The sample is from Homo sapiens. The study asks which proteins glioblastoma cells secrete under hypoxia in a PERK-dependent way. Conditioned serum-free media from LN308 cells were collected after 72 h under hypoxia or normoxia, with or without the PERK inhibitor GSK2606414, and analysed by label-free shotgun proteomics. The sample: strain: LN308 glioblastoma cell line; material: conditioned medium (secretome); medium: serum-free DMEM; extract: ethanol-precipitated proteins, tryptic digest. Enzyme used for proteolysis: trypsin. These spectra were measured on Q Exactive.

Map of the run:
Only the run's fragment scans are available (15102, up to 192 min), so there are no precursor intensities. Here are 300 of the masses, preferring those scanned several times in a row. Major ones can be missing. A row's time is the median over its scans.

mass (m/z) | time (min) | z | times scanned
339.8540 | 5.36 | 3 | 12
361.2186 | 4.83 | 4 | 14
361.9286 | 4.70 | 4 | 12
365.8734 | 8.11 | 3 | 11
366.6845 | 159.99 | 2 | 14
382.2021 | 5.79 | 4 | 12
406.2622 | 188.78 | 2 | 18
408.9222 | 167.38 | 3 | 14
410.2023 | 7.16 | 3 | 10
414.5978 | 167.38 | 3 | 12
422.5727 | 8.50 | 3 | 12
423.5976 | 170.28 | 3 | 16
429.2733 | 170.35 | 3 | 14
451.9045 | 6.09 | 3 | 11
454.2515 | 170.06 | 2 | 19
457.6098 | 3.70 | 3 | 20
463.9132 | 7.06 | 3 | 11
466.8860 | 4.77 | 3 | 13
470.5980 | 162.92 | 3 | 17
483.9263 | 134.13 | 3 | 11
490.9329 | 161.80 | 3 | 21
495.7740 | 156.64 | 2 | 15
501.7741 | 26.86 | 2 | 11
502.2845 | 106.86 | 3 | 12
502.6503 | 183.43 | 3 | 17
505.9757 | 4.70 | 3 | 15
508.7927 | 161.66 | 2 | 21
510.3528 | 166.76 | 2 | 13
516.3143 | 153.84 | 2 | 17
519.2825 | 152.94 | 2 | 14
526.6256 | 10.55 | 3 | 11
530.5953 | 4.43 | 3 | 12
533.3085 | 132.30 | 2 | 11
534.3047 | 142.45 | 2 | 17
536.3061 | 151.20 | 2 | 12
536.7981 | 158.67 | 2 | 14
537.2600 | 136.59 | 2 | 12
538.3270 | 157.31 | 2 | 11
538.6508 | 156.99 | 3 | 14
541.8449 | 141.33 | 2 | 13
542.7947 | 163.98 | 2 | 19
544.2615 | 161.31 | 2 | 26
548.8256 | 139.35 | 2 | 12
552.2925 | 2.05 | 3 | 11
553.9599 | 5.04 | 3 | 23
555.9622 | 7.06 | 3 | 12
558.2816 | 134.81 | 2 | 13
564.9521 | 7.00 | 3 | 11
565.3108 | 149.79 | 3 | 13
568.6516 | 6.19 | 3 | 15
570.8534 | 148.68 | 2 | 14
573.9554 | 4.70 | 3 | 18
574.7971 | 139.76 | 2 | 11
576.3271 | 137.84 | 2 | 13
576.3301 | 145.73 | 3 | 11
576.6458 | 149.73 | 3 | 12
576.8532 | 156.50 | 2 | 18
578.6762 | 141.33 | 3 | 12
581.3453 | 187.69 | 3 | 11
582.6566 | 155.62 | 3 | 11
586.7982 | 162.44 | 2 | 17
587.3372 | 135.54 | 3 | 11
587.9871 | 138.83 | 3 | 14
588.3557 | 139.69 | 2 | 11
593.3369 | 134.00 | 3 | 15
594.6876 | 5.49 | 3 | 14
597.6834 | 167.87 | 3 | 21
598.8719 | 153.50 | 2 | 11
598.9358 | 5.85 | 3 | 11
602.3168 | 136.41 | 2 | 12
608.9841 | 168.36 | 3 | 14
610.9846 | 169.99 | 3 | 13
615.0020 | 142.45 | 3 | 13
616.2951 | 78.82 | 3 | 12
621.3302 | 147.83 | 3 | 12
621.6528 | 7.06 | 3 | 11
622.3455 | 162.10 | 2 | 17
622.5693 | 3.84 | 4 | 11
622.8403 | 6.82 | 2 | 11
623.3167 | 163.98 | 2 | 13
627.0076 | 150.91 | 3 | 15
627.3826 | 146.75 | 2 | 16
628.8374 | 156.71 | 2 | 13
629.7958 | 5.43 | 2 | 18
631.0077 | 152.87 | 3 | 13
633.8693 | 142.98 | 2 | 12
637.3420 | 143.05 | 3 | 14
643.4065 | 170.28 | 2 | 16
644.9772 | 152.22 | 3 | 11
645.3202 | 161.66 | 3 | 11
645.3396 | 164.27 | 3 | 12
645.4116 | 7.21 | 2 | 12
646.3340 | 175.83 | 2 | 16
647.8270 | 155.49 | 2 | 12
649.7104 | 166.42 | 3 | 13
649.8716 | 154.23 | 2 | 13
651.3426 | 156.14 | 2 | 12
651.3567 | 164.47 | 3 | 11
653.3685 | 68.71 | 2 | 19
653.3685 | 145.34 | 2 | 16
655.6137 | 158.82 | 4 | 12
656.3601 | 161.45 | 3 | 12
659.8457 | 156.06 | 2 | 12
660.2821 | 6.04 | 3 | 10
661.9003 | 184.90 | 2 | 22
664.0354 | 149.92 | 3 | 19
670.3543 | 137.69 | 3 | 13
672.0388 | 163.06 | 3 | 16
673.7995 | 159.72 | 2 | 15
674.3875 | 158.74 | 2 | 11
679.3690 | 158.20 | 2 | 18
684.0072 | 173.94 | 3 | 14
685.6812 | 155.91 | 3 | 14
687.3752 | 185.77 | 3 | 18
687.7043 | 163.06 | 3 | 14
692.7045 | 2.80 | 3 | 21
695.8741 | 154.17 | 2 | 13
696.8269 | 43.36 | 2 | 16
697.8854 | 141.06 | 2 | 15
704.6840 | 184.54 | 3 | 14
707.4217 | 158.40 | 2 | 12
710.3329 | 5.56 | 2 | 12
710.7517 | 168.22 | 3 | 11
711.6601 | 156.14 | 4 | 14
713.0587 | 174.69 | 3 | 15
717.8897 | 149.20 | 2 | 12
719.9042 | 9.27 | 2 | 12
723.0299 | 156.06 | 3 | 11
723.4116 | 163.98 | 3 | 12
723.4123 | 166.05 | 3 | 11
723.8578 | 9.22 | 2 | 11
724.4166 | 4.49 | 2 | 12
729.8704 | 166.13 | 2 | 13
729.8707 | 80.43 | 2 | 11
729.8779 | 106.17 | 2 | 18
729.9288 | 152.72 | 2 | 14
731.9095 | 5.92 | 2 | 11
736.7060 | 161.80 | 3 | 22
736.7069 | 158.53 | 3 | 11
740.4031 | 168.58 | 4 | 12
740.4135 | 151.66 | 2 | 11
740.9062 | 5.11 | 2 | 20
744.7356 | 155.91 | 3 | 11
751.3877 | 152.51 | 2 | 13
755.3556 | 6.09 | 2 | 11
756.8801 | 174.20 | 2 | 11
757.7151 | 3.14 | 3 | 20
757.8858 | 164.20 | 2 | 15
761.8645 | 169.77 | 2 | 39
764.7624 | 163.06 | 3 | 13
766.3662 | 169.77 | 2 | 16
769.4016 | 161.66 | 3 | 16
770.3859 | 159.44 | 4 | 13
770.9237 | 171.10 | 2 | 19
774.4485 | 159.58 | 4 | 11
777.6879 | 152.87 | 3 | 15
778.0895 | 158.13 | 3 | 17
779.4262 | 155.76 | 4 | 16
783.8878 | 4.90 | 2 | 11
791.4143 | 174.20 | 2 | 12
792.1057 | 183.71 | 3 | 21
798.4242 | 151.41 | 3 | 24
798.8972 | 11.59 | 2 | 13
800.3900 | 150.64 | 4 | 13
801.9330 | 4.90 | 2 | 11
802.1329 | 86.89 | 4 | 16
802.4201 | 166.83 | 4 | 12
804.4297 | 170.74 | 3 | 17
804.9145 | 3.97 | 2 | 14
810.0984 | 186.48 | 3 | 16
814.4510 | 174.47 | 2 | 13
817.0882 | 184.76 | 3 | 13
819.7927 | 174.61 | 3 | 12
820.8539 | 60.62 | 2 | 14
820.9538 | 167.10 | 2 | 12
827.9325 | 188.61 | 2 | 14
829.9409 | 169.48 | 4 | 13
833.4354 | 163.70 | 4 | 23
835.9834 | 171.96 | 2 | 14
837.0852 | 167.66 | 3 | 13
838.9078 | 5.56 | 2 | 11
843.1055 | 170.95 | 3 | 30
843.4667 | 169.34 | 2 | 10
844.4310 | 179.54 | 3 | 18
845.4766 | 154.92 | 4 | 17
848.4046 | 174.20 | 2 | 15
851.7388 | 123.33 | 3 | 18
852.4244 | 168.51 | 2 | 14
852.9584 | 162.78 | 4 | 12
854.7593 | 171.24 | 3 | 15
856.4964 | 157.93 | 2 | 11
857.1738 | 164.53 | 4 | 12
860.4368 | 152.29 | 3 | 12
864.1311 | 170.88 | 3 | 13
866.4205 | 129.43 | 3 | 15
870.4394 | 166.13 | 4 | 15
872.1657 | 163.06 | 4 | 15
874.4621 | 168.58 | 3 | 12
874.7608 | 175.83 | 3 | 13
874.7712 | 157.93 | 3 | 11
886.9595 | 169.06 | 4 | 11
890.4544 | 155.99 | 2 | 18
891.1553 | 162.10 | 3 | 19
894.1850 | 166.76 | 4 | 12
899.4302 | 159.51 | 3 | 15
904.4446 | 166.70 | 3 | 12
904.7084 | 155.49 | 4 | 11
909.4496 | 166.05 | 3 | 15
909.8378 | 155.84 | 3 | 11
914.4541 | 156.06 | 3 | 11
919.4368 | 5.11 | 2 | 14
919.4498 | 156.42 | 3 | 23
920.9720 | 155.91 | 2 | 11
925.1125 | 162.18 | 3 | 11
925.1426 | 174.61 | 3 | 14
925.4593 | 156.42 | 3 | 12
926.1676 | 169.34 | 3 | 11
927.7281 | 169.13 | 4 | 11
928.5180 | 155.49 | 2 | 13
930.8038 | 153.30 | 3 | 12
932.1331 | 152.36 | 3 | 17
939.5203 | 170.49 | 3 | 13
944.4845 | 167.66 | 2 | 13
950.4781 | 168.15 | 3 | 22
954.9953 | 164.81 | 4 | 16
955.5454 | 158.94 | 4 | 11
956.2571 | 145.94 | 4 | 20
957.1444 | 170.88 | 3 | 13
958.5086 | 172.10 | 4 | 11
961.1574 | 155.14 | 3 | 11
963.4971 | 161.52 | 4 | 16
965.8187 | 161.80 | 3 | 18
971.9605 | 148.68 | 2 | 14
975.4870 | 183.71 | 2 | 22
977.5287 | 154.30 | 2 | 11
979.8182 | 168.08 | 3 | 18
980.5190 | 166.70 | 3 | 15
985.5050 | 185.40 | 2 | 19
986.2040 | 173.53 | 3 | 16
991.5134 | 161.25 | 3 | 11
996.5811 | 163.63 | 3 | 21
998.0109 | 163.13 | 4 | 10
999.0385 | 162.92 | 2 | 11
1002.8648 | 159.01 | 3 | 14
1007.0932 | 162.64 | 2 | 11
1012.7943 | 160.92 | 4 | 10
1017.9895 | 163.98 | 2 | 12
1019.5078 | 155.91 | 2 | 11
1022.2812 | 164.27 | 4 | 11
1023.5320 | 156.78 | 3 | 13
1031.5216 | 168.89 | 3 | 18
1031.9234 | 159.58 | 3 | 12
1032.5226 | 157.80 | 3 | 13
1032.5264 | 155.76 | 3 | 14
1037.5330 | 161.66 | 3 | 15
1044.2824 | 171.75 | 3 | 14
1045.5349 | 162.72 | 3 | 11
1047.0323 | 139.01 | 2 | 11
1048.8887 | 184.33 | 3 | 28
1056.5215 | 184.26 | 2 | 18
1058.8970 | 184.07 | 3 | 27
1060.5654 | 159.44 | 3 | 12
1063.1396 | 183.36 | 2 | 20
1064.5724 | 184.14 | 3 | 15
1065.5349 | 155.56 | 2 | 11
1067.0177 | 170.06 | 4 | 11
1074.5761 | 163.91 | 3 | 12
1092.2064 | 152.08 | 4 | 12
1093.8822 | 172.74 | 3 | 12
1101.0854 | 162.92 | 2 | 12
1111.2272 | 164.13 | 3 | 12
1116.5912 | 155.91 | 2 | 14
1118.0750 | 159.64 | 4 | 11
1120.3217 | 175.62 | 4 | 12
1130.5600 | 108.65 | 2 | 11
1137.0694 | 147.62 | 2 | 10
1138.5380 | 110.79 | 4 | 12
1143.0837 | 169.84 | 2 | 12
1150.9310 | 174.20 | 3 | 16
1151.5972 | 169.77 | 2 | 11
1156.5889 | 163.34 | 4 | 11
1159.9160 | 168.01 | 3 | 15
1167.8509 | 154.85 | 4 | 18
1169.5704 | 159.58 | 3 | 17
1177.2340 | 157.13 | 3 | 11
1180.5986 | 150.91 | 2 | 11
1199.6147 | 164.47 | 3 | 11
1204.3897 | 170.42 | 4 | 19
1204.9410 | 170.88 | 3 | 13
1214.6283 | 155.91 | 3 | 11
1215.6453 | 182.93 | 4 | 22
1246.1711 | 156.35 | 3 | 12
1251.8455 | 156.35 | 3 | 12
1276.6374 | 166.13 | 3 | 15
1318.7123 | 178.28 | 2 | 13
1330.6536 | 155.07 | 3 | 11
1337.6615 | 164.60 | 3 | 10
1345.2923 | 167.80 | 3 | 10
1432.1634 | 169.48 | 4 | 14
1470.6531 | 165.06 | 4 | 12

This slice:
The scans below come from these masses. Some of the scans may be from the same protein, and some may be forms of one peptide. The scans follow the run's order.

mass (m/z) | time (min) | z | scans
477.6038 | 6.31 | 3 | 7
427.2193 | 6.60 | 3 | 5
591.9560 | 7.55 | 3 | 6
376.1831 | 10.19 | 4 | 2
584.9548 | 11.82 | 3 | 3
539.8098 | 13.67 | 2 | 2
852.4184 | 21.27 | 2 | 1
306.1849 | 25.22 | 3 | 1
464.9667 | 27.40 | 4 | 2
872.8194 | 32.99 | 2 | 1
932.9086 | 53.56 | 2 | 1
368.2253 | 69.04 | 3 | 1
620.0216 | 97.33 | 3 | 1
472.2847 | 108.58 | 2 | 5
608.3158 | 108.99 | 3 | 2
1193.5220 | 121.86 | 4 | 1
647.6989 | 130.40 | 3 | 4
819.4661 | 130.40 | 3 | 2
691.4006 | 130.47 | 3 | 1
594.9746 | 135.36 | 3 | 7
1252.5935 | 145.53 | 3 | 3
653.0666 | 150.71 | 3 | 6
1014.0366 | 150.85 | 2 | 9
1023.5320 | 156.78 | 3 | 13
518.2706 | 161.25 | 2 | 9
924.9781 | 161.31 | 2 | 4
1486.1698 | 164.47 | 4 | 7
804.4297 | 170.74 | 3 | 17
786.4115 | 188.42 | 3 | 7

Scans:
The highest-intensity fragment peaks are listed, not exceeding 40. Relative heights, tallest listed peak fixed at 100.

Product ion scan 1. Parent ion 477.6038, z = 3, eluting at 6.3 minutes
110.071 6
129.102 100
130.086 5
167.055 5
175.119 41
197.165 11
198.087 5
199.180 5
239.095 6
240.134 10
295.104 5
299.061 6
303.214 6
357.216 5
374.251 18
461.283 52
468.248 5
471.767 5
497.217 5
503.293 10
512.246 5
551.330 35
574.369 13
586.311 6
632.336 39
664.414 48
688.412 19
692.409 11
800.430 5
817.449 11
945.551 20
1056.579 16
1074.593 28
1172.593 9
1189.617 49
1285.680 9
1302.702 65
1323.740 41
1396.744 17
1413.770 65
Candidate peptides:
#1 KLM[+15.9949]EIITVENPK: 45%
What each peak is: 129.102 (y1-18) | 130.086 (y1-17) | 586.311 (y5) | 1056.579 (b9-17) | 1172.593 (y10-17) | 1189.617 (y10) | 1285.680 (y11-17) | 1302.702 (y11)

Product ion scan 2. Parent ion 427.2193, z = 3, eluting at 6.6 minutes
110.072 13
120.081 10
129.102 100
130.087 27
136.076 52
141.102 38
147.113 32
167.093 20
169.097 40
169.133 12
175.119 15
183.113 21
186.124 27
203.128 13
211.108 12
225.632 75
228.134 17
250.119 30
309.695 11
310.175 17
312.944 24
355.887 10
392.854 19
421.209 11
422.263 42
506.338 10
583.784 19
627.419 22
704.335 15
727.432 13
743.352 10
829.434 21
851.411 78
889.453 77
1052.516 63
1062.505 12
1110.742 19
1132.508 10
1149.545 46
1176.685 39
Candidate peptides:
#1 LNYGKEHQYK: 99%
What each peak is: 110.072 (imm(H)) | 129.102 (y1-18) | 130.087 (y1-17) | 136.076 (imm(Y)) | 147.113 (y1) | 211.108 (b2-17) | 228.134 (b2) | 310.175 (y2) | 583.784 (y9(2+)) | 704.335 (y5) | 889.453 (y7) | 1052.516 (y8)

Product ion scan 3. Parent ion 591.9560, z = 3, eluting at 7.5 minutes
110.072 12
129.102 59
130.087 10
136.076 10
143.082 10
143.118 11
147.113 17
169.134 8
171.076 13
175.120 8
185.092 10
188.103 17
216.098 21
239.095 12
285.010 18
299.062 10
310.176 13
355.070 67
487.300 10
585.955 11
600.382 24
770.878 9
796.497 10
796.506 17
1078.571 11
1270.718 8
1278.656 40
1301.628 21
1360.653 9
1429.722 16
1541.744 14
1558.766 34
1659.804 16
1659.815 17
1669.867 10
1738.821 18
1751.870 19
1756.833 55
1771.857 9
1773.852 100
Candidate peptides: none found

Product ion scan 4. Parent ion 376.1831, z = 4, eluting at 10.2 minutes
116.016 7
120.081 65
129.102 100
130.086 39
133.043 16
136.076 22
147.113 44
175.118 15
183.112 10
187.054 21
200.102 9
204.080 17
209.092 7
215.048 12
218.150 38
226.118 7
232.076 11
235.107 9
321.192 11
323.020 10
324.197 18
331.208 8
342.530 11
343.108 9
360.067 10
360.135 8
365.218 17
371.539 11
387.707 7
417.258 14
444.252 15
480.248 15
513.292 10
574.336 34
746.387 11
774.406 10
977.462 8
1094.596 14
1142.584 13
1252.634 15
Candidate peptides:
#1 C[+57.0215]AQYKKDGADFAK: 99%
What each peak is: 120.081 (imm(F)) | 129.102 (y1-18) | 130.086 (y1-17) | 133.043 (a1) | 136.076 (imm(Y)) | 147.113 (y1) | 183.112 (y3(2+)) | 200.102 (AQ internal) | 204.080 (a2) | 218.150 (y2) | 232.076 (b2) | 343.108 (b3-17) | 360.135 (b3) | 365.218 (y3) | 480.248 (y4) | 1142.584 (y10) | 1252.634 (y11-18)

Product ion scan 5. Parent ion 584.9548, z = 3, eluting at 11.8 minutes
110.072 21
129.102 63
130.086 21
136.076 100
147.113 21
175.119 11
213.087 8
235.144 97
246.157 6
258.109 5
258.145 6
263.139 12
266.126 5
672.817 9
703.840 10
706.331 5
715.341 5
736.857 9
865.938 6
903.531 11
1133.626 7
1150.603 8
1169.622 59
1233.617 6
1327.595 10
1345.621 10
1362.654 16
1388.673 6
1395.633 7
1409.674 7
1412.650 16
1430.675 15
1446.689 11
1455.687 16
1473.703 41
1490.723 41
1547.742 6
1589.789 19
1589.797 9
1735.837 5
Candidate peptides:
#1 YVQELQKHQETAEK + a sodium ion in place of a proton (+21.982 Da) (site open): 40%
What each peak is: 110.072 (imm(H)) | 129.102 (y1-18) | 130.086 (y1-17) | 136.076 (imm(Y)) | 147.113 (y1) | 235.144 (a2) | 258.109 (QE internal) | 258.145 (y2-18) | 263.139 (b2) | 266.126 (HQ internal) | 703.840 (b11(2+)) | 736.857 (y12-18(2+)) | 1233.617 (y10) | 1362.654 (y11) | 1473.703 (y12-17) | 1490.723 (y12) | 1589.789 (y13)

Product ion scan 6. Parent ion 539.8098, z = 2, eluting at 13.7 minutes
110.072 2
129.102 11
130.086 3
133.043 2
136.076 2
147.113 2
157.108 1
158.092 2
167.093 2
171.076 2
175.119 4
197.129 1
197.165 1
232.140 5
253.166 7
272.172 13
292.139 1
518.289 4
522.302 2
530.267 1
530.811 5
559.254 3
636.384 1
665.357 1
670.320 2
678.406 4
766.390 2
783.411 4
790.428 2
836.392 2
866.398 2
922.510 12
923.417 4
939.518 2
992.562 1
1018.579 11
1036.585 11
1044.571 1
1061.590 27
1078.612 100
Candidate peptides:
#1 [+26.0157]-LRPEREPR: 40%
What each peak is: 157.108 (y1-18) | 158.092 (y1-17) | 175.119 (y1) | 272.172 (y2) | 522.302 (b4) | 678.406 (b5) | 766.390 (y6-17) | 783.411 (y6) | 790.428 (b6-17) | 939.518 (y7) | 1078.612 (p)

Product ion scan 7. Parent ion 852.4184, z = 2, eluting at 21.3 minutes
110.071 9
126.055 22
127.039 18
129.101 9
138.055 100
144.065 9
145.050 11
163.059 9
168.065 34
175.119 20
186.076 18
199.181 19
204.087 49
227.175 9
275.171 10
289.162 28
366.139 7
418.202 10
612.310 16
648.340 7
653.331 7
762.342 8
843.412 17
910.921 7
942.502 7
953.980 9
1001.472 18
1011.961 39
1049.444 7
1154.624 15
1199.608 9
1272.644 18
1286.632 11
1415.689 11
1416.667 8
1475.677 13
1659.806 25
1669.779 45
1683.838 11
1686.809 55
Candidate peptides: no peptide assigned

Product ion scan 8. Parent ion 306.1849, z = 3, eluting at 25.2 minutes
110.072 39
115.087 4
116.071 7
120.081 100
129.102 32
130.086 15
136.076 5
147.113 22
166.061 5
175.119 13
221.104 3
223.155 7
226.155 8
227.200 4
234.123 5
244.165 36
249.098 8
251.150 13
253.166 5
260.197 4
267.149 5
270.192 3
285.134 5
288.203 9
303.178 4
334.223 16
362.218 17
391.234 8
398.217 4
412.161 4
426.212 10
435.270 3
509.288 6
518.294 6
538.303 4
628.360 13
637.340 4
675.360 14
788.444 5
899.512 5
Candidate peptides:
#1 KLHFFPK: 99%
What each peak is: 110.072 (imm(H)) | 120.081 (imm(F)) | 129.102 (y1-18) | 130.086 (y1-17) | 147.113 (y1) | 223.155 (LH-28 internal) | 226.155 (y2-18) | 244.165 (y2) | 251.150 (LH internal) | 285.134 (HF internal) | 362.218 (b3-17) | 391.234 (y3) | 398.217 (LHF internal) | 509.288 (b4-17) | 538.303 (y4) | 675.360 (y5) | 788.444 (y6)

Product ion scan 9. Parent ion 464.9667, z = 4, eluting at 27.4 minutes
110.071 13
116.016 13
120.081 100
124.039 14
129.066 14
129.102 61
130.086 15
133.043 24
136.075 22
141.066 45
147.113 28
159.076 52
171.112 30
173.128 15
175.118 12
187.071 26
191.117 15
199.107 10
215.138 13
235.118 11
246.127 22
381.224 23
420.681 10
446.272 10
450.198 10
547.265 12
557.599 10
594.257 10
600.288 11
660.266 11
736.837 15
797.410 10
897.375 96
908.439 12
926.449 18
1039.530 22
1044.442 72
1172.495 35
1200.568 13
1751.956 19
Candidate peptides:
#1 GEPTC[+57.0215]LC[+57.0215]IEQC[+57.0215]KPHK: 99%
What each peak is: 110.071 (imm(H)) | 129.102 (y1-18) | 130.086 (y1-17) | 133.043 (imm(C(cam))) | 147.113 (y1) | 159.076 (a2) | 187.071 (b2) | 191.117 (y3(2+)) | 381.224 (y3) | 557.599 (y13(3+)) | 600.288 (y9(2+)) | 736.837 (y11(2+)) | 797.410 (y6) | 908.439 (y7-18) | 926.449 (y7) | 1039.530 (y8)

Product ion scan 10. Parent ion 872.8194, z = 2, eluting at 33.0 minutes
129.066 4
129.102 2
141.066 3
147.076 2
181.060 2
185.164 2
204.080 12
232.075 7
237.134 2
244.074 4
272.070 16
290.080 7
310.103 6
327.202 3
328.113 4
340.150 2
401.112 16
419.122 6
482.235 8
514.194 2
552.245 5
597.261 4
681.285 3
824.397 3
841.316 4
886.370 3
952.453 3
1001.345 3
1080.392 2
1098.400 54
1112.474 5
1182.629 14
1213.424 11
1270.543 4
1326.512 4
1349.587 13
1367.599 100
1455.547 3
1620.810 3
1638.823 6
Candidate peptides:
#1 EC[+57.0215]ELDPC[+57.0215]C[+57.0215]EGSTC[+57.0215]K: 99%
What each peak is: 129.102 (y1-18) | 272.070 (b2-18) | 290.080 (b2) | 401.112 (b3-18) | 419.122 (b3) | 514.194 (b4-18) | 552.245 (y5) | 681.285 (y6) | 841.316 (y7) | 1001.345 (y8) | 1080.392 (y9-18) | 1098.400 (y9) | 1213.424 (y10) | 1326.512 (y11) | 1455.547 (y12)

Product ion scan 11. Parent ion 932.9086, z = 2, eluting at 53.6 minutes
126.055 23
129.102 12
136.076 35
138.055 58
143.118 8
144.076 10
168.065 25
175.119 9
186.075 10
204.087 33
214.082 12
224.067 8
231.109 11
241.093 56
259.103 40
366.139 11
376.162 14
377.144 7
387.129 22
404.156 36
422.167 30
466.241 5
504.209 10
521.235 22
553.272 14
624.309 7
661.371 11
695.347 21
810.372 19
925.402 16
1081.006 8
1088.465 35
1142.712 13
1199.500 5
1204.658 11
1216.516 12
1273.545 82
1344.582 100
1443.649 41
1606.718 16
Candidate peptides:
#1 [+57.0215]-NSYVAGQYDDAASYQR: 70%
What each peak is: 136.076 (imm(Y)) | 144.076 (a1) | 175.119 (y1) | 231.109 (a2) | 241.093 (b2-18) | 259.103 (b2) | 404.156 (b3-18) | 422.167 (b3) | 466.241 (y3) | 504.209 (b4-17) | 521.235 (b4) | 553.272 (y4) | 624.309 (y5) | 695.347 (y6) | 810.372 (y7) | 925.402 (y8) | 1088.465 (y9) | 1199.500 (y10-17) | 1216.516 (y10) | 1273.545 (y11) | 1344.582 (y12) | 1443.649 (y13) | 1606.718 (y14)

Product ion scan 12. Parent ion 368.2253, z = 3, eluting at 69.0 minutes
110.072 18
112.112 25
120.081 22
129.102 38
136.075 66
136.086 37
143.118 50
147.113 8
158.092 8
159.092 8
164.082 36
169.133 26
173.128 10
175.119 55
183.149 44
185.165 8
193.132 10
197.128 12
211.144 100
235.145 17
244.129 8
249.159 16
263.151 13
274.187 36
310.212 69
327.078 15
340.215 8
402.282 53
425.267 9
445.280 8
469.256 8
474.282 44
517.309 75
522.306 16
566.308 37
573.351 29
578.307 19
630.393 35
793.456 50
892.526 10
Candidate peptides:
#1 [+26.0157]-LAVYIDKVR: 90%
What each peak is: 112.112 (a1) | 136.075 (imm(Y)) | 158.092 (y1-17) | 175.119 (y1) | 183.149 (a2) | 193.132 (b2-18) | 211.144 (b2) | 244.129 (DK internal) | 274.187 (y2) | 310.212 (b3) | 402.282 (y3) | 517.309 (y4) | 630.393 (y5) | 793.456 (y6) | 892.526 (y7)

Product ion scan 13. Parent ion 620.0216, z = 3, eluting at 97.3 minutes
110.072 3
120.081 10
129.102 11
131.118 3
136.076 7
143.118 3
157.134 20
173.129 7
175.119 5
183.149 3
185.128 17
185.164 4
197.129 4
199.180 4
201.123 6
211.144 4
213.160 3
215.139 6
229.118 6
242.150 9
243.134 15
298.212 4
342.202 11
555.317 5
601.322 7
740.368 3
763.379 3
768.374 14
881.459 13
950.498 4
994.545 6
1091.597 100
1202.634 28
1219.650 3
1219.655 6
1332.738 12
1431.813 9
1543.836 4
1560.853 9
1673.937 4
Candidate peptides:
#1 ALIEVLQPLIAEH[+57.0215]QAR: 65%
#2 ALIEVLQPLIAE[+57.0215]HQAR: 5%
What each peak is, assuming the first: 110.072 (imm(H)) | 157.134 (a2) | 175.119 (y1) | 183.149 (PL-28 internal) | 185.128 (b2) | 185.164 (VL-28 internal) | 201.123 (EV-28 internal) | 211.144 (PL internal) | 213.160 (VL internal) | 215.139 (IE-28 internal) | 229.118 (EV internal) | 242.150 (LQ internal) | 243.134 (IE internal) | 298.212 (b3) | 342.202 (IEV internal) | 601.322 (y10-18(2+)) | 768.374 (y6) | 881.459 (y7) | 994.545 (y8) | 1091.597 (y9) | 1202.634 (y10-17) | 1219.655 (y10) | 1332.738 (y11) | 1431.813 (y12) | 1543.836 (y13-17) | 1560.853 (y13) | 1673.937 (y14)

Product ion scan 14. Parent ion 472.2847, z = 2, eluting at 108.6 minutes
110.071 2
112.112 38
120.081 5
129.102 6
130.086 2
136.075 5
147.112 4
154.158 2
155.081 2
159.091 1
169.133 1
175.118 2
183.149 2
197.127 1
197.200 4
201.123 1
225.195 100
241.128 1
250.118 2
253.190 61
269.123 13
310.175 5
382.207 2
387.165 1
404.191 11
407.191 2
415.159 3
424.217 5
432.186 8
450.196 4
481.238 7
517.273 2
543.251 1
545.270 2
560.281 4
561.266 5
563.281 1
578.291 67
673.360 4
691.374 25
Candidate peptides:
#1 [+26.0157]-LLIPGNYK: 85%
What each peak is: 112.112 (a1) | 129.102 (y1-18) | 130.086 (y1-17) | 136.075 (imm(Y)) | 147.112 (y1) | 155.081 (PG internal) | 225.195 (a2) | 253.190 (b2) | 269.123 (PGN internal) | 310.175 (y2) | 382.207 (IPGN internal) | 407.191 (y3-17) | 424.217 (y3) | 432.186 (PGNY internal) | 481.238 (y4) | 561.266 (y5-17) | 578.291 (y5) | 691.374 (y6)

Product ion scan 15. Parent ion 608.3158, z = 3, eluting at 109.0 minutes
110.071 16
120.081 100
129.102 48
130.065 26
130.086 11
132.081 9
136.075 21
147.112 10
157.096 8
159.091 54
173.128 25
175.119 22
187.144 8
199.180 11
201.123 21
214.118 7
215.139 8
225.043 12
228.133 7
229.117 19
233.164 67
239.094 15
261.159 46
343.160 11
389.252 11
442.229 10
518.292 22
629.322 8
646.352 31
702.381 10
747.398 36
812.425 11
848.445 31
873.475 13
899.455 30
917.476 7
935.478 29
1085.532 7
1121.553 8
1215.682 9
Candidate peptides:
#1 LFVGGLDWSTTQETLR: 99%
What each peak is: 120.081 (imm(F)) | 129.102 (VG-28 internal) | 157.096 (VG internal) | 159.091 (imm(W)) | 175.119 (y1) | 187.144 (TL-28 internal) | 201.123 (LD-28 internal) | 214.118 (VGG internal) | 215.139 (TL internal) | 228.133 (GGL internal) | 229.117 (LD internal) | 233.164 (a2) | 261.159 (b2) | 343.160 (GGLD internal) | 389.252 (y3) | 518.292 (y4) | 629.322 (y5-17) | 646.352 (y5) | 702.381 (b7) | 747.398 (y6) | 848.445 (y7) | 935.478 (y8) | 1121.553 (y9)

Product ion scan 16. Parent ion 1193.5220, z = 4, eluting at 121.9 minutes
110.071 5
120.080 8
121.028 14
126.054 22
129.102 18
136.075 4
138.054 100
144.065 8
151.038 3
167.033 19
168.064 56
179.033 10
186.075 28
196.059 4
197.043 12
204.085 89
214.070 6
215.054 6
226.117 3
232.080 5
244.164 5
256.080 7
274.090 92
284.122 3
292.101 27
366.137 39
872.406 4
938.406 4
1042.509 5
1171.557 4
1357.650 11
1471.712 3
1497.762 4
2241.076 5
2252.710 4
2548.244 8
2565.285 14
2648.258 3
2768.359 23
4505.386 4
Candidate peptides: unknown

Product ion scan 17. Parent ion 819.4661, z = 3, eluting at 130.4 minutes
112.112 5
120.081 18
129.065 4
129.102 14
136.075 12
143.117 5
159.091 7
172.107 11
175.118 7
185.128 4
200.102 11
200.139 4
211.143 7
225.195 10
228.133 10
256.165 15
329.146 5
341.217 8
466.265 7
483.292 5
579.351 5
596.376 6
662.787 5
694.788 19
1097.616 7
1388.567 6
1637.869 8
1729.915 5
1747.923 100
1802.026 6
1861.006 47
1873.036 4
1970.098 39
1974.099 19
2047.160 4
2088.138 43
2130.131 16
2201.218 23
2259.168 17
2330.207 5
Candidate peptides:
#1 AAILNLLPITSYPRPQVTWFR: 90%
What each peak is: 120.081 (imm(F)) | 136.075 (imm(Y)) | 159.091 (imm(W)) | 175.118 (y1) | 185.128 (AI internal) | 200.139 (LN-28 internal) | 211.143 (LP internal) | 228.133 (LN internal) | 256.165 (b3) | 341.217 (ILN internal) | 466.265 (b5-17) | 483.292 (b5) | 579.351 (b6-17) | 596.376 (b6) | 1729.915 (y14-18) | 1747.923 (y14) | 1861.006 (y15) | 1974.099 (y16) | 2088.138 (y17) | 2201.218 (y18)

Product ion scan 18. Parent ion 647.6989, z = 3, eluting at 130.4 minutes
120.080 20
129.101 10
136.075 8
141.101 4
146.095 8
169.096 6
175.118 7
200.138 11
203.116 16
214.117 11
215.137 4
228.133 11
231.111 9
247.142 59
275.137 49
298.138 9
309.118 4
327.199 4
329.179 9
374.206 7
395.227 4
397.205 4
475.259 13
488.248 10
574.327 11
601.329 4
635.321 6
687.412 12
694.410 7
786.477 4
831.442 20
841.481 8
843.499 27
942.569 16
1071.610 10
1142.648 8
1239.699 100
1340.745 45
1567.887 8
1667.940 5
Candidate peptides:
#1 [+26.0157]-TFVNITPAEVGVLVGKDR: 80%
What each peak is: 120.080 (imm(F)) | 141.101 (PA-28 internal) | 169.096 (PA internal) | 175.118 (y1) | 200.138 (NI-28 internal) | 214.117 (VN internal) | 215.137 (IT internal) | 228.133 (NI internal) | 247.142 (a2) | 275.137 (b2) | 298.138 (PAE internal) | 327.199 (VNI internal) | 329.179 (NIT internal) | 374.206 (b3) | 397.205 (PAEV internal) | 475.259 (y4) | 488.248 (b4) | 574.327 (y5) | 601.329 (b5) | 687.412 (y6) | 786.477 (y7) | 843.499 (y8) | 942.569 (y9) | 1071.610 (y10) | 1142.648 (y11) | 1239.699 (y12) | 1340.745 (y13)

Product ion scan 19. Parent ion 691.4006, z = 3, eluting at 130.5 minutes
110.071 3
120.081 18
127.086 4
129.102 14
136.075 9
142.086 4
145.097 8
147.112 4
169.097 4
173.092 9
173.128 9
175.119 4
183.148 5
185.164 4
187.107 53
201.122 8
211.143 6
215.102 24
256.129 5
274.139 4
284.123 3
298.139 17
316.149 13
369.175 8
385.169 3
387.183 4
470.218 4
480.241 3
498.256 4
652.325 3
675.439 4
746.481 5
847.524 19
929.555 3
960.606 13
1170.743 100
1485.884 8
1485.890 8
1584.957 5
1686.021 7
Candidate peptides:
#1 DVTATVDSLPLITASILSKK: 99%
What each peak is: 129.102 (y1-18) | 145.097 (TA-28 internal) | 147.112 (y1) | 173.092 (TA internal) | 173.128 (VT-28 internal) | 183.148 (LP-28 internal) | 187.107 (a2) | 201.122 (VT internal) | 211.143 (LP internal) | 215.102 (b2) | 256.129 (TAT-18 internal) | 274.139 (TAT internal) | 298.139 (b3-18) | 316.149 (b3) | 369.175 (b4-18) | 387.183 (b4) | 470.218 (b5-18) | 675.439 (y6) | 746.481 (y7) | 847.524 (y8) | 929.555 (y18(2+)) | 960.606 (y9) | 1170.743 (y11) | 1485.890 (y14) | 1584.957 (y15) | 1686.021 (y16)

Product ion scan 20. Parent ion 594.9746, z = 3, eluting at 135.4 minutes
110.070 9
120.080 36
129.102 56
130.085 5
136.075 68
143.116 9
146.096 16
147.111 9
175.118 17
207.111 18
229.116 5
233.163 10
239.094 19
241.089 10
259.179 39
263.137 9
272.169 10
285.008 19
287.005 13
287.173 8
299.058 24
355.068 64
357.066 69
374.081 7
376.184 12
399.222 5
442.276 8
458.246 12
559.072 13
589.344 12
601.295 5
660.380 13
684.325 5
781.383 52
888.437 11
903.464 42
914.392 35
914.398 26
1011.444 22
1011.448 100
Candidate peptides:
#1 IFDLIGLPPEDDWPR: 90%
What each peak is: 120.080 (imm(F)) | 175.118 (y1) | 233.163 (a2) | 272.169 (y2) | 376.184 (b3) | 399.222 (DLIG internal) | 458.246 (y3) | 914.398 (y7) | 1011.448 (y8)

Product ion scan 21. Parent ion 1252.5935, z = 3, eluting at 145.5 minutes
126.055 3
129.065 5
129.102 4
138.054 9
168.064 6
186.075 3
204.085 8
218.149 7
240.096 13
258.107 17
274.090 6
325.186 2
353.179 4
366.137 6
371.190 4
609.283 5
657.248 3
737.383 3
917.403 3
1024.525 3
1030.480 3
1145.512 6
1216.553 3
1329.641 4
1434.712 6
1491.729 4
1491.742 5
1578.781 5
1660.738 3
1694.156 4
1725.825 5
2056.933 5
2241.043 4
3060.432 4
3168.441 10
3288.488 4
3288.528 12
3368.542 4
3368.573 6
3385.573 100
Candidate peptides:
#1 EQLPPMSEDFLLDALSEDFSGPQNASSLKFEDAK: 90%
What each peak is: 129.102 (y1-18) | 218.149 (y2) | 240.096 (b2-18) | 258.107 (b2) | 353.179 (b3-18) | 371.190 (b3) | 609.283 (y5) | 657.248 (PPMSED internal) | 737.383 (y6) | 1024.525 (y9) | 1434.712 (y13) | 1491.742 (y14) | 1578.781 (y15) | 1725.825 (y16) | 2056.933 (y19) | 2241.043 (y21) | 3060.432 (y28) | 3288.528 (y30) | 3368.542 (y31-17) | 3385.573 (y31)

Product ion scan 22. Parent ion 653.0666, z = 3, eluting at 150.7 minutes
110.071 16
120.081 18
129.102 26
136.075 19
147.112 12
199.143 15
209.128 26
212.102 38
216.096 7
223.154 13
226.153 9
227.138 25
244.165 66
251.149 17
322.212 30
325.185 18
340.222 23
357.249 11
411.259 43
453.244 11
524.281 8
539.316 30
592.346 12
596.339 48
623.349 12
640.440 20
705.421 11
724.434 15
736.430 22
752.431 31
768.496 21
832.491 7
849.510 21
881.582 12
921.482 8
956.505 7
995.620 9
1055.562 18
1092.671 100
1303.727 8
Candidate peptides:
#1 [+26.0157]-VTIAQGGVLPNIQAVLLPK: 90%
What each peak is: 129.102 (y1-18) | 147.112 (y1) | 199.143 (a2) | 209.128 (b2-18) | 212.102 (PN internal) | 226.153 (y2-18) | 227.138 (b2) | 244.165 (y2) | 322.212 (b3-18) | 325.185 (LPN internal) | 340.222 (b3) | 357.249 (y3) | 411.259 (b4) | 453.244 (PNIQ internal) | 524.281 (PNIQA internal) | 539.316 (b5) | 596.339 (b6) | 623.349 (PNIQAV internal) | 640.440 (y6) | 724.434 (a8) | 752.431 (b8) | 768.496 (y7) | 881.582 (y8) | 995.620 (y9) | 1092.671 (y10)

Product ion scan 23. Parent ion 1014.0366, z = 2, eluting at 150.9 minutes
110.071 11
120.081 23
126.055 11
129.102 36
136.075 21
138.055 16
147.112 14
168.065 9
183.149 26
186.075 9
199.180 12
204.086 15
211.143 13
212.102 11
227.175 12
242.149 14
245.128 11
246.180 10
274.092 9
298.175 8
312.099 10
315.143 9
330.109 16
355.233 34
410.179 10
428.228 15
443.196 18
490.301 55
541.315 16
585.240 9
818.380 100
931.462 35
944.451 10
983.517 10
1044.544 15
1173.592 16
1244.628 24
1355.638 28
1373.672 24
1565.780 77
Candidate peptides:
#1 IIQWLEAEIIPD[-18.0106]GWFSK: 80%
What each peak is: 120.081 (imm(F)) | 129.102 (y1-18) | 147.112 (y1) | 183.149 (IP-28 internal) | 199.180 (a2) | 211.143 (IP internal) | 227.175 (b2) | 242.149 (IQ internal) | 315.143 (QW internal) | 355.233 (b3) | 428.228 (IQW internal) | 541.315 (b4) | 585.240 (PD[-18.0106]GWF internal) | 818.380 (y7) | 931.462 (y8) | 983.517 (b8) | 1044.544 (y9) | 1173.592 (y10) | 1244.628 (y11) | 1373.672 (y12)

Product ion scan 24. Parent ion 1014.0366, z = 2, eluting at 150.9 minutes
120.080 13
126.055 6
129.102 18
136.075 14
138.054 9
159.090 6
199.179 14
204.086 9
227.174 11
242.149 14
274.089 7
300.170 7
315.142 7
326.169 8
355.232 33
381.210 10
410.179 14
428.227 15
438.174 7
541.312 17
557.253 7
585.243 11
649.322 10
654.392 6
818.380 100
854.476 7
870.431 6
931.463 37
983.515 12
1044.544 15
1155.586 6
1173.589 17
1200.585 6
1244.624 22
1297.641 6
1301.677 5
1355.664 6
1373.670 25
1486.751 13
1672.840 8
Candidate peptides:
#1 IIQWLEAEIIPD[-18.0106]GWFSK: 85%
What each peak is: 120.080 (imm(F)) | 129.102 (y1-18) | 159.090 (imm(W)) | 199.179 (a2) | 227.174 (b2) | 242.149 (IQ internal) | 300.170 (WL internal) | 315.142 (QW internal) | 355.232 (b3) | 381.210 (y3) | 428.227 (IQW internal) | 438.174 (PD[-18.0106]GW internal) | 541.312 (b4) | 585.243 (PD[-18.0106]GWF internal) | 654.392 (b5) | 818.380 (y7) | 854.476 (b7) | 931.463 (y8) | 983.515 (b8) | 1044.544 (y9) | 1155.586 (y10-18) | 1173.589 (y10) | 1244.624 (y11) | 1355.664 (y12-18) | 1373.670 (y12) | 1486.751 (y13) | 1672.840 (y14)

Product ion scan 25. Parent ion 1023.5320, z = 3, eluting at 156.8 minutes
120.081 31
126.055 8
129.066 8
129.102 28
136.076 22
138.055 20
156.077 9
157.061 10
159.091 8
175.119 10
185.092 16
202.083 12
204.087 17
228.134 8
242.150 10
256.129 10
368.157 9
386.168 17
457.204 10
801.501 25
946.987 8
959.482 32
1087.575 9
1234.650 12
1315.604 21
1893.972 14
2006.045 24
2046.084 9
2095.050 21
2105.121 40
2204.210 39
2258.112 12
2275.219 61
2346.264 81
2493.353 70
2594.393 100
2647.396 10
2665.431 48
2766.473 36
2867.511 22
Candidate peptides:
#1 [+57.0215]-GSTTATFAAVVLYVENERWDGVPFILR: 60%
What each peak is: 120.081 (imm(F)) | 136.076 (imm(Y)) | 159.091 (imm(W)) | 175.119 (y1) | 202.083 (b2) | 242.150 (AAV internal) | 386.168 (b4-18) | 457.204 (b5-18) | 801.501 (y7) | 946.987 (y15(2+)) | 2006.045 (y16) | 2105.121 (y17) | 2204.210 (y18) | 2275.219 (y19) | 2346.264 (y20) | 2493.353 (y21) | 2594.393 (y22) | 2647.396 (y23-18) | 2665.431 (y23) | 2766.473 (y24) | 2867.511 (y25)

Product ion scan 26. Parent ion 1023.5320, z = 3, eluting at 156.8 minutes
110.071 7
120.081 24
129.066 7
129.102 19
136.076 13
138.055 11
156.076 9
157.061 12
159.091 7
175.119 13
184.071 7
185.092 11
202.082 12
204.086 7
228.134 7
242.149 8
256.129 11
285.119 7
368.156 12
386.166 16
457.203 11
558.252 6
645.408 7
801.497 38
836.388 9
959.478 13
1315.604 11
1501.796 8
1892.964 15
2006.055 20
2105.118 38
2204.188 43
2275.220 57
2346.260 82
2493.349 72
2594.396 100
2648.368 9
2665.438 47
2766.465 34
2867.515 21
Candidate peptides:
#1 [+57.0215]-GSTTATFAAVVLYVENERWDGVPFILR: 70%
What each peak is: 120.081 (imm(F)) | 136.076 (imm(Y)) | 159.091 (imm(W)) | 175.119 (y1) | 184.071 (b2-18) | 202.082 (b2) | 242.149 (AAV internal) | 285.119 (b3-18) | 386.166 (b4-18) | 457.203 (b5-18) | 558.252 (b6-18) | 645.408 (y5) | 801.497 (y7) | 1501.796 (y12) | 1892.964 (y15) | 2006.055 (y16) | 2105.118 (y17) | 2204.188 (y18) | 2275.220 (y19) | 2346.260 (y20) | 2493.349 (y21) | 2594.396 (y22) | 2648.368 (y23-17) | 2766.465 (y24) | 2867.515 (y25)

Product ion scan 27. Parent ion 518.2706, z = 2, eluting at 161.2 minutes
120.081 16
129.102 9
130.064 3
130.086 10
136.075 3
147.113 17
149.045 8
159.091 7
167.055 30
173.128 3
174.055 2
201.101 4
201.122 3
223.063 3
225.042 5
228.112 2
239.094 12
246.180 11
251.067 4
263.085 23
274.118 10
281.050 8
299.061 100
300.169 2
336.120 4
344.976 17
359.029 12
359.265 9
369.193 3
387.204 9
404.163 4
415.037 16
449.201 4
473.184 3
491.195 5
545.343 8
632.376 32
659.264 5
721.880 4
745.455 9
Candidate peptides:
#1 C[+39.9949]FLSWLVK: 75%
What each peak is: 120.081 (imm(F)) | 129.102 (y1-18) | 130.086 (y1-17) | 147.113 (y1) | 159.091 (imm(W)) | 246.180 (y2) | 263.085 (a2) | 359.265 (y3) | 369.193 (LSW-18 internal) | 387.204 (LSW internal) | 404.163 (b3) | 473.184 (b4-18) | 491.195 (b4) | 545.343 (y4) | 632.376 (y5) | 659.264 (b5-18) | 745.455 (y6)

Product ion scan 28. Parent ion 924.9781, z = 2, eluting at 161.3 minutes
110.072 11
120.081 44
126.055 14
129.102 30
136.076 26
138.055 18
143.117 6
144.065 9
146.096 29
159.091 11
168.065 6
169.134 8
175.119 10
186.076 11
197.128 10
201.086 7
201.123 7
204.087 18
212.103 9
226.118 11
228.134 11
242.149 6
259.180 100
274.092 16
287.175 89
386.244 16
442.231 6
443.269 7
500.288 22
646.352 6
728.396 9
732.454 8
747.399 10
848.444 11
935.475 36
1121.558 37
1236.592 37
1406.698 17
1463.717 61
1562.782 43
Relative to scan 15, the neutral mass is about 26.02 Da heavier. The peaks in common include scan 15's y1, y5, y6, y7, y8 and y9. Moved by the same mass: that scan's b2 to 287.175, b7 to 728.396.
Candidate peptides:
#1 [+26.0157]-LFVGGLDWSTTQETLR: 85%
What each peak is: 120.081 (imm(F)) | 159.091 (imm(W)) | 175.119 (y1) | 228.134 (GGL internal) | 259.180 (a2) | 287.175 (b2) | 386.244 (b3) | 443.269 (b4) | 500.288 (b5) | 646.352 (y5) | 728.396 (b7) | 747.399 (y6) | 848.444 (y7) | 935.475 (y8) | 1121.558 (y9) | 1236.592 (y10) | 1406.698 (y12) | 1463.717 (y13) | 1562.782 (y14)

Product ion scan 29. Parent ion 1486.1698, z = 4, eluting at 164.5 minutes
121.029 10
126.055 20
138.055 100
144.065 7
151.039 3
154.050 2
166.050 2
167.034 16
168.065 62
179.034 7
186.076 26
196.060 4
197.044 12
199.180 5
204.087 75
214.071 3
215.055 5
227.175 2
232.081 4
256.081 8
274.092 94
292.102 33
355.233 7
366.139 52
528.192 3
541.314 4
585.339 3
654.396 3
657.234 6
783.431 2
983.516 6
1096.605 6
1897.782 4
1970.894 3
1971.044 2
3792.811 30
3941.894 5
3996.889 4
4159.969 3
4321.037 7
Candidate peptides: no peptide assigned

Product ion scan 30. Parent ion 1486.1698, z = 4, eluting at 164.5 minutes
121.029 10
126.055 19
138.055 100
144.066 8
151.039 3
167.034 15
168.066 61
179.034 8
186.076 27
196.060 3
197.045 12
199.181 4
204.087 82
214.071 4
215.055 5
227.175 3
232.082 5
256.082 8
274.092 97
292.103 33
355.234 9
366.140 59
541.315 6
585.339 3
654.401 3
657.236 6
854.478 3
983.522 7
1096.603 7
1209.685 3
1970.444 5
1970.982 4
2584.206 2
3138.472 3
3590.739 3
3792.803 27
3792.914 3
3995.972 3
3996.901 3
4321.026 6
Candidate peptides:
#1 IIQWLEAEIIPDGWFSKGSNYSEILDKYFK with an N-glycan of about 2352 Da, composition not settled: 90%
What each peak is: 138.055 (HexNAc fragment oxonium) | 144.066 (HexNAc fragment oxonium) | 168.066 (HexNAc-2H2O oxonium) | 186.076 (HexNAc-H2O oxonium) | 199.181 (a2) | 204.087 (HexNAc oxonium) | 227.175 (b2) | 274.092 (NeuAc-H2O oxonium) | 292.103 (NeuAc oxonium) | 355.234 (b3) | 366.140 (HexHexNAc oxonium) | 541.315 (b4) | 585.339 (y4) | 654.401 (b5) | 657.236 (HexHexNAcNeuAc oxonium) | 854.478 (b7) | 983.522 (b8) | 1096.603 (b9) | 1209.685 (b10) | 3792.914 (Y1) | 3995.972 (Y2)

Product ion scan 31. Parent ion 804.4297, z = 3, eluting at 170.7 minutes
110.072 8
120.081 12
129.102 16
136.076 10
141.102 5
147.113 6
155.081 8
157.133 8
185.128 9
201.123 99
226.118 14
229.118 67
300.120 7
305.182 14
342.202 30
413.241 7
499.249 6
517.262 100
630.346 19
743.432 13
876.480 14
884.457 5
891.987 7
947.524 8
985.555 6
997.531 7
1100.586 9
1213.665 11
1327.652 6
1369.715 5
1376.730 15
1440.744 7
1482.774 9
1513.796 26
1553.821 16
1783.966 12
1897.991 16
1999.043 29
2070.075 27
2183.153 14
Candidate peptides: unknown

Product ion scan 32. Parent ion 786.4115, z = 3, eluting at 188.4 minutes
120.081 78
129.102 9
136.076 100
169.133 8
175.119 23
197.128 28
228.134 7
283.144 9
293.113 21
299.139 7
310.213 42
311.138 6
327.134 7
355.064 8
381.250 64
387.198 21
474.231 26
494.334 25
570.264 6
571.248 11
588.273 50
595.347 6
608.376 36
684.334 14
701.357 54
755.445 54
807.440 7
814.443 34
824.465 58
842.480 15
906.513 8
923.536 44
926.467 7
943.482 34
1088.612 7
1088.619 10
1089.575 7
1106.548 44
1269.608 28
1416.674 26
Candidate peptides:
#1 [+26.0157]-LGLALNFSVFYYEILNSPDR: 90%
What each peak is: 120.081 (imm(F)) | 136.076 (imm(Y)) | 169.133 (a2) | 175.119 (y1) | 197.128 (b2) | 228.134 (LN internal) | 283.144 (FY-28 internal) | 293.113 (YE internal) | 299.139 (YY-28 internal) | 310.213 (b3) | 311.138 (FY internal) | 327.134 (YY internal) | 381.250 (b4) | 387.198 (y3) | 474.231 (y4) | 494.334 (b5) | 570.264 (y5-18) | 571.248 (y5-17) | 588.273 (y5) | 608.376 (b6) | 684.334 (y6-17) | 701.357 (y6) | 755.445 (b7) | 814.443 (y7) | 824.465 (b8-18) | 842.480 (b8) | 923.536 (b9-18) | 943.482 (y8) | 1088.612 (b10) | 1106.548 (y9) | 1269.608 (y10) | 1416.674 (y11)

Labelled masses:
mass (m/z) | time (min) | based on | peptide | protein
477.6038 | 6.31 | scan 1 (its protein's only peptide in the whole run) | KLM[+15.9949]EIITVENPK (only a guess) | GBF1, if the peptide is right (rests on one peptide)
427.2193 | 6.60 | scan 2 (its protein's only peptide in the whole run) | LNYGKEHQYK | CLSTN1 (rests on one peptide)
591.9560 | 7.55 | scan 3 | unknown | -
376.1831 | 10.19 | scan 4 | C[+57.0215]AQYKKDGADFAK | ALDOA (or a close relative)
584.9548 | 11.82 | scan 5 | YVQELQKHQETAEK, carrying a sodium ion in place of a proton (+21.982 Da) at an undetermined site (only a guess) | FSTL1, if the peptide is right
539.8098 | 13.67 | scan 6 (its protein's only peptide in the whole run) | [+26.0157]-LRPEREPR (only a guess) | TRIM28, if the peptide is right (rests on one peptide)
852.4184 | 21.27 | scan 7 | unknown | -
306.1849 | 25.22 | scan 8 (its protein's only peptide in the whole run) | KLHFFPK | CASP6 (rests on one peptide)
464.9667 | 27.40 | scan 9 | GEPTC[+57.0215]LC[+57.0215]IEQC[+57.0215]KPHK | FSTL1
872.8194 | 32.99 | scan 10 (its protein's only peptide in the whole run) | EC[+57.0215]ELDPC[+57.0215]C[+57.0215]EGSTC[+57.0215]K | ADAM9 (rests on one peptide)
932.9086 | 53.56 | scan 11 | [+57.0215]-NSYVAGQYDDAASYQR (uncertain) | G6PD, if the peptide is right
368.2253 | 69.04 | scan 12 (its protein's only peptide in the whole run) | [+26.0157]-LAVYIDKVR | LMNB1 (rests on one peptide)
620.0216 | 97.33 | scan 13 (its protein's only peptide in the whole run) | ALIEVLQPLIAEH[+57.0215]QAR (uncertain) | WARS1, if the peptide is right (rests on one peptide)
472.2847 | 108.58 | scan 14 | [+26.0157]-LLIPGNYK | CPE
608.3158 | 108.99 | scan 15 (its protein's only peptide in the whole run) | LFVGGLDWSTTQETLR | DAZAP1 (rests on one peptide)
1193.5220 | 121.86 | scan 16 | unknown | -
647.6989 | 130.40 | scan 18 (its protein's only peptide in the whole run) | [+26.0157]-TFVNITPAEVGVLVGKDR (uncertain) | PFN1, if the peptide is right (rests on one peptide)
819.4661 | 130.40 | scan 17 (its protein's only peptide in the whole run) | AAILNLLPITSYPRPQVTWFR | SDK1 (rests on one peptide)
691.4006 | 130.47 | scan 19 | DVTATVDSLPLITASILSKK | TYMP
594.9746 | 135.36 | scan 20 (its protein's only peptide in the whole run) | IFDLIGLPPEDDWPR | CDK4 (rests on one peptide)
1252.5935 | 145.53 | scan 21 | EQLPPMSEDFLLDALSEDFSGPQNASSLKFEDAK | CAST
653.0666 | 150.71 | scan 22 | [+26.0157]-VTIAQGGVLPNIQAVLLPK | H2AC7 (or a close relative)
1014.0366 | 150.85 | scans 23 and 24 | IIQWLEAEIIPD[-18.0106]GWFSK | FSTL1
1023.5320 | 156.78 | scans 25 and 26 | [+57.0215]-GSTTATFAAVVLYVENERWDGVPFILR (uncertain) | G6PD, if the peptide is right
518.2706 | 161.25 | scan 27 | C[+39.9949]FLSWLVK (uncertain) | UPF1, if the peptide is right
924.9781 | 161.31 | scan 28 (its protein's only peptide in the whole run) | [+26.0157]-LFVGGLDWSTTQETLR | DAZAP1 (rests on one peptide)
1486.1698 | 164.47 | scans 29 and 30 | IIQWLEAEIIPDGWFSKGSNYSEILDKYFK, glycosylated (about 2352 Da of glycan, composition uncertain) | FSTL1
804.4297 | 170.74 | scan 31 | unknown | -
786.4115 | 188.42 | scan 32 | [+26.0157]-LGLALNFSVFYYEILNSPDR | YWHAE

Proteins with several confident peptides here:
- Scans 9, 24 and 30: 3 peptides of Follistatin-related protein 1 (FSTL1, Q12841). These scans cover residues 48-62 and 125-154 of its 308 residues. Scans 5 and 23 may belong here too.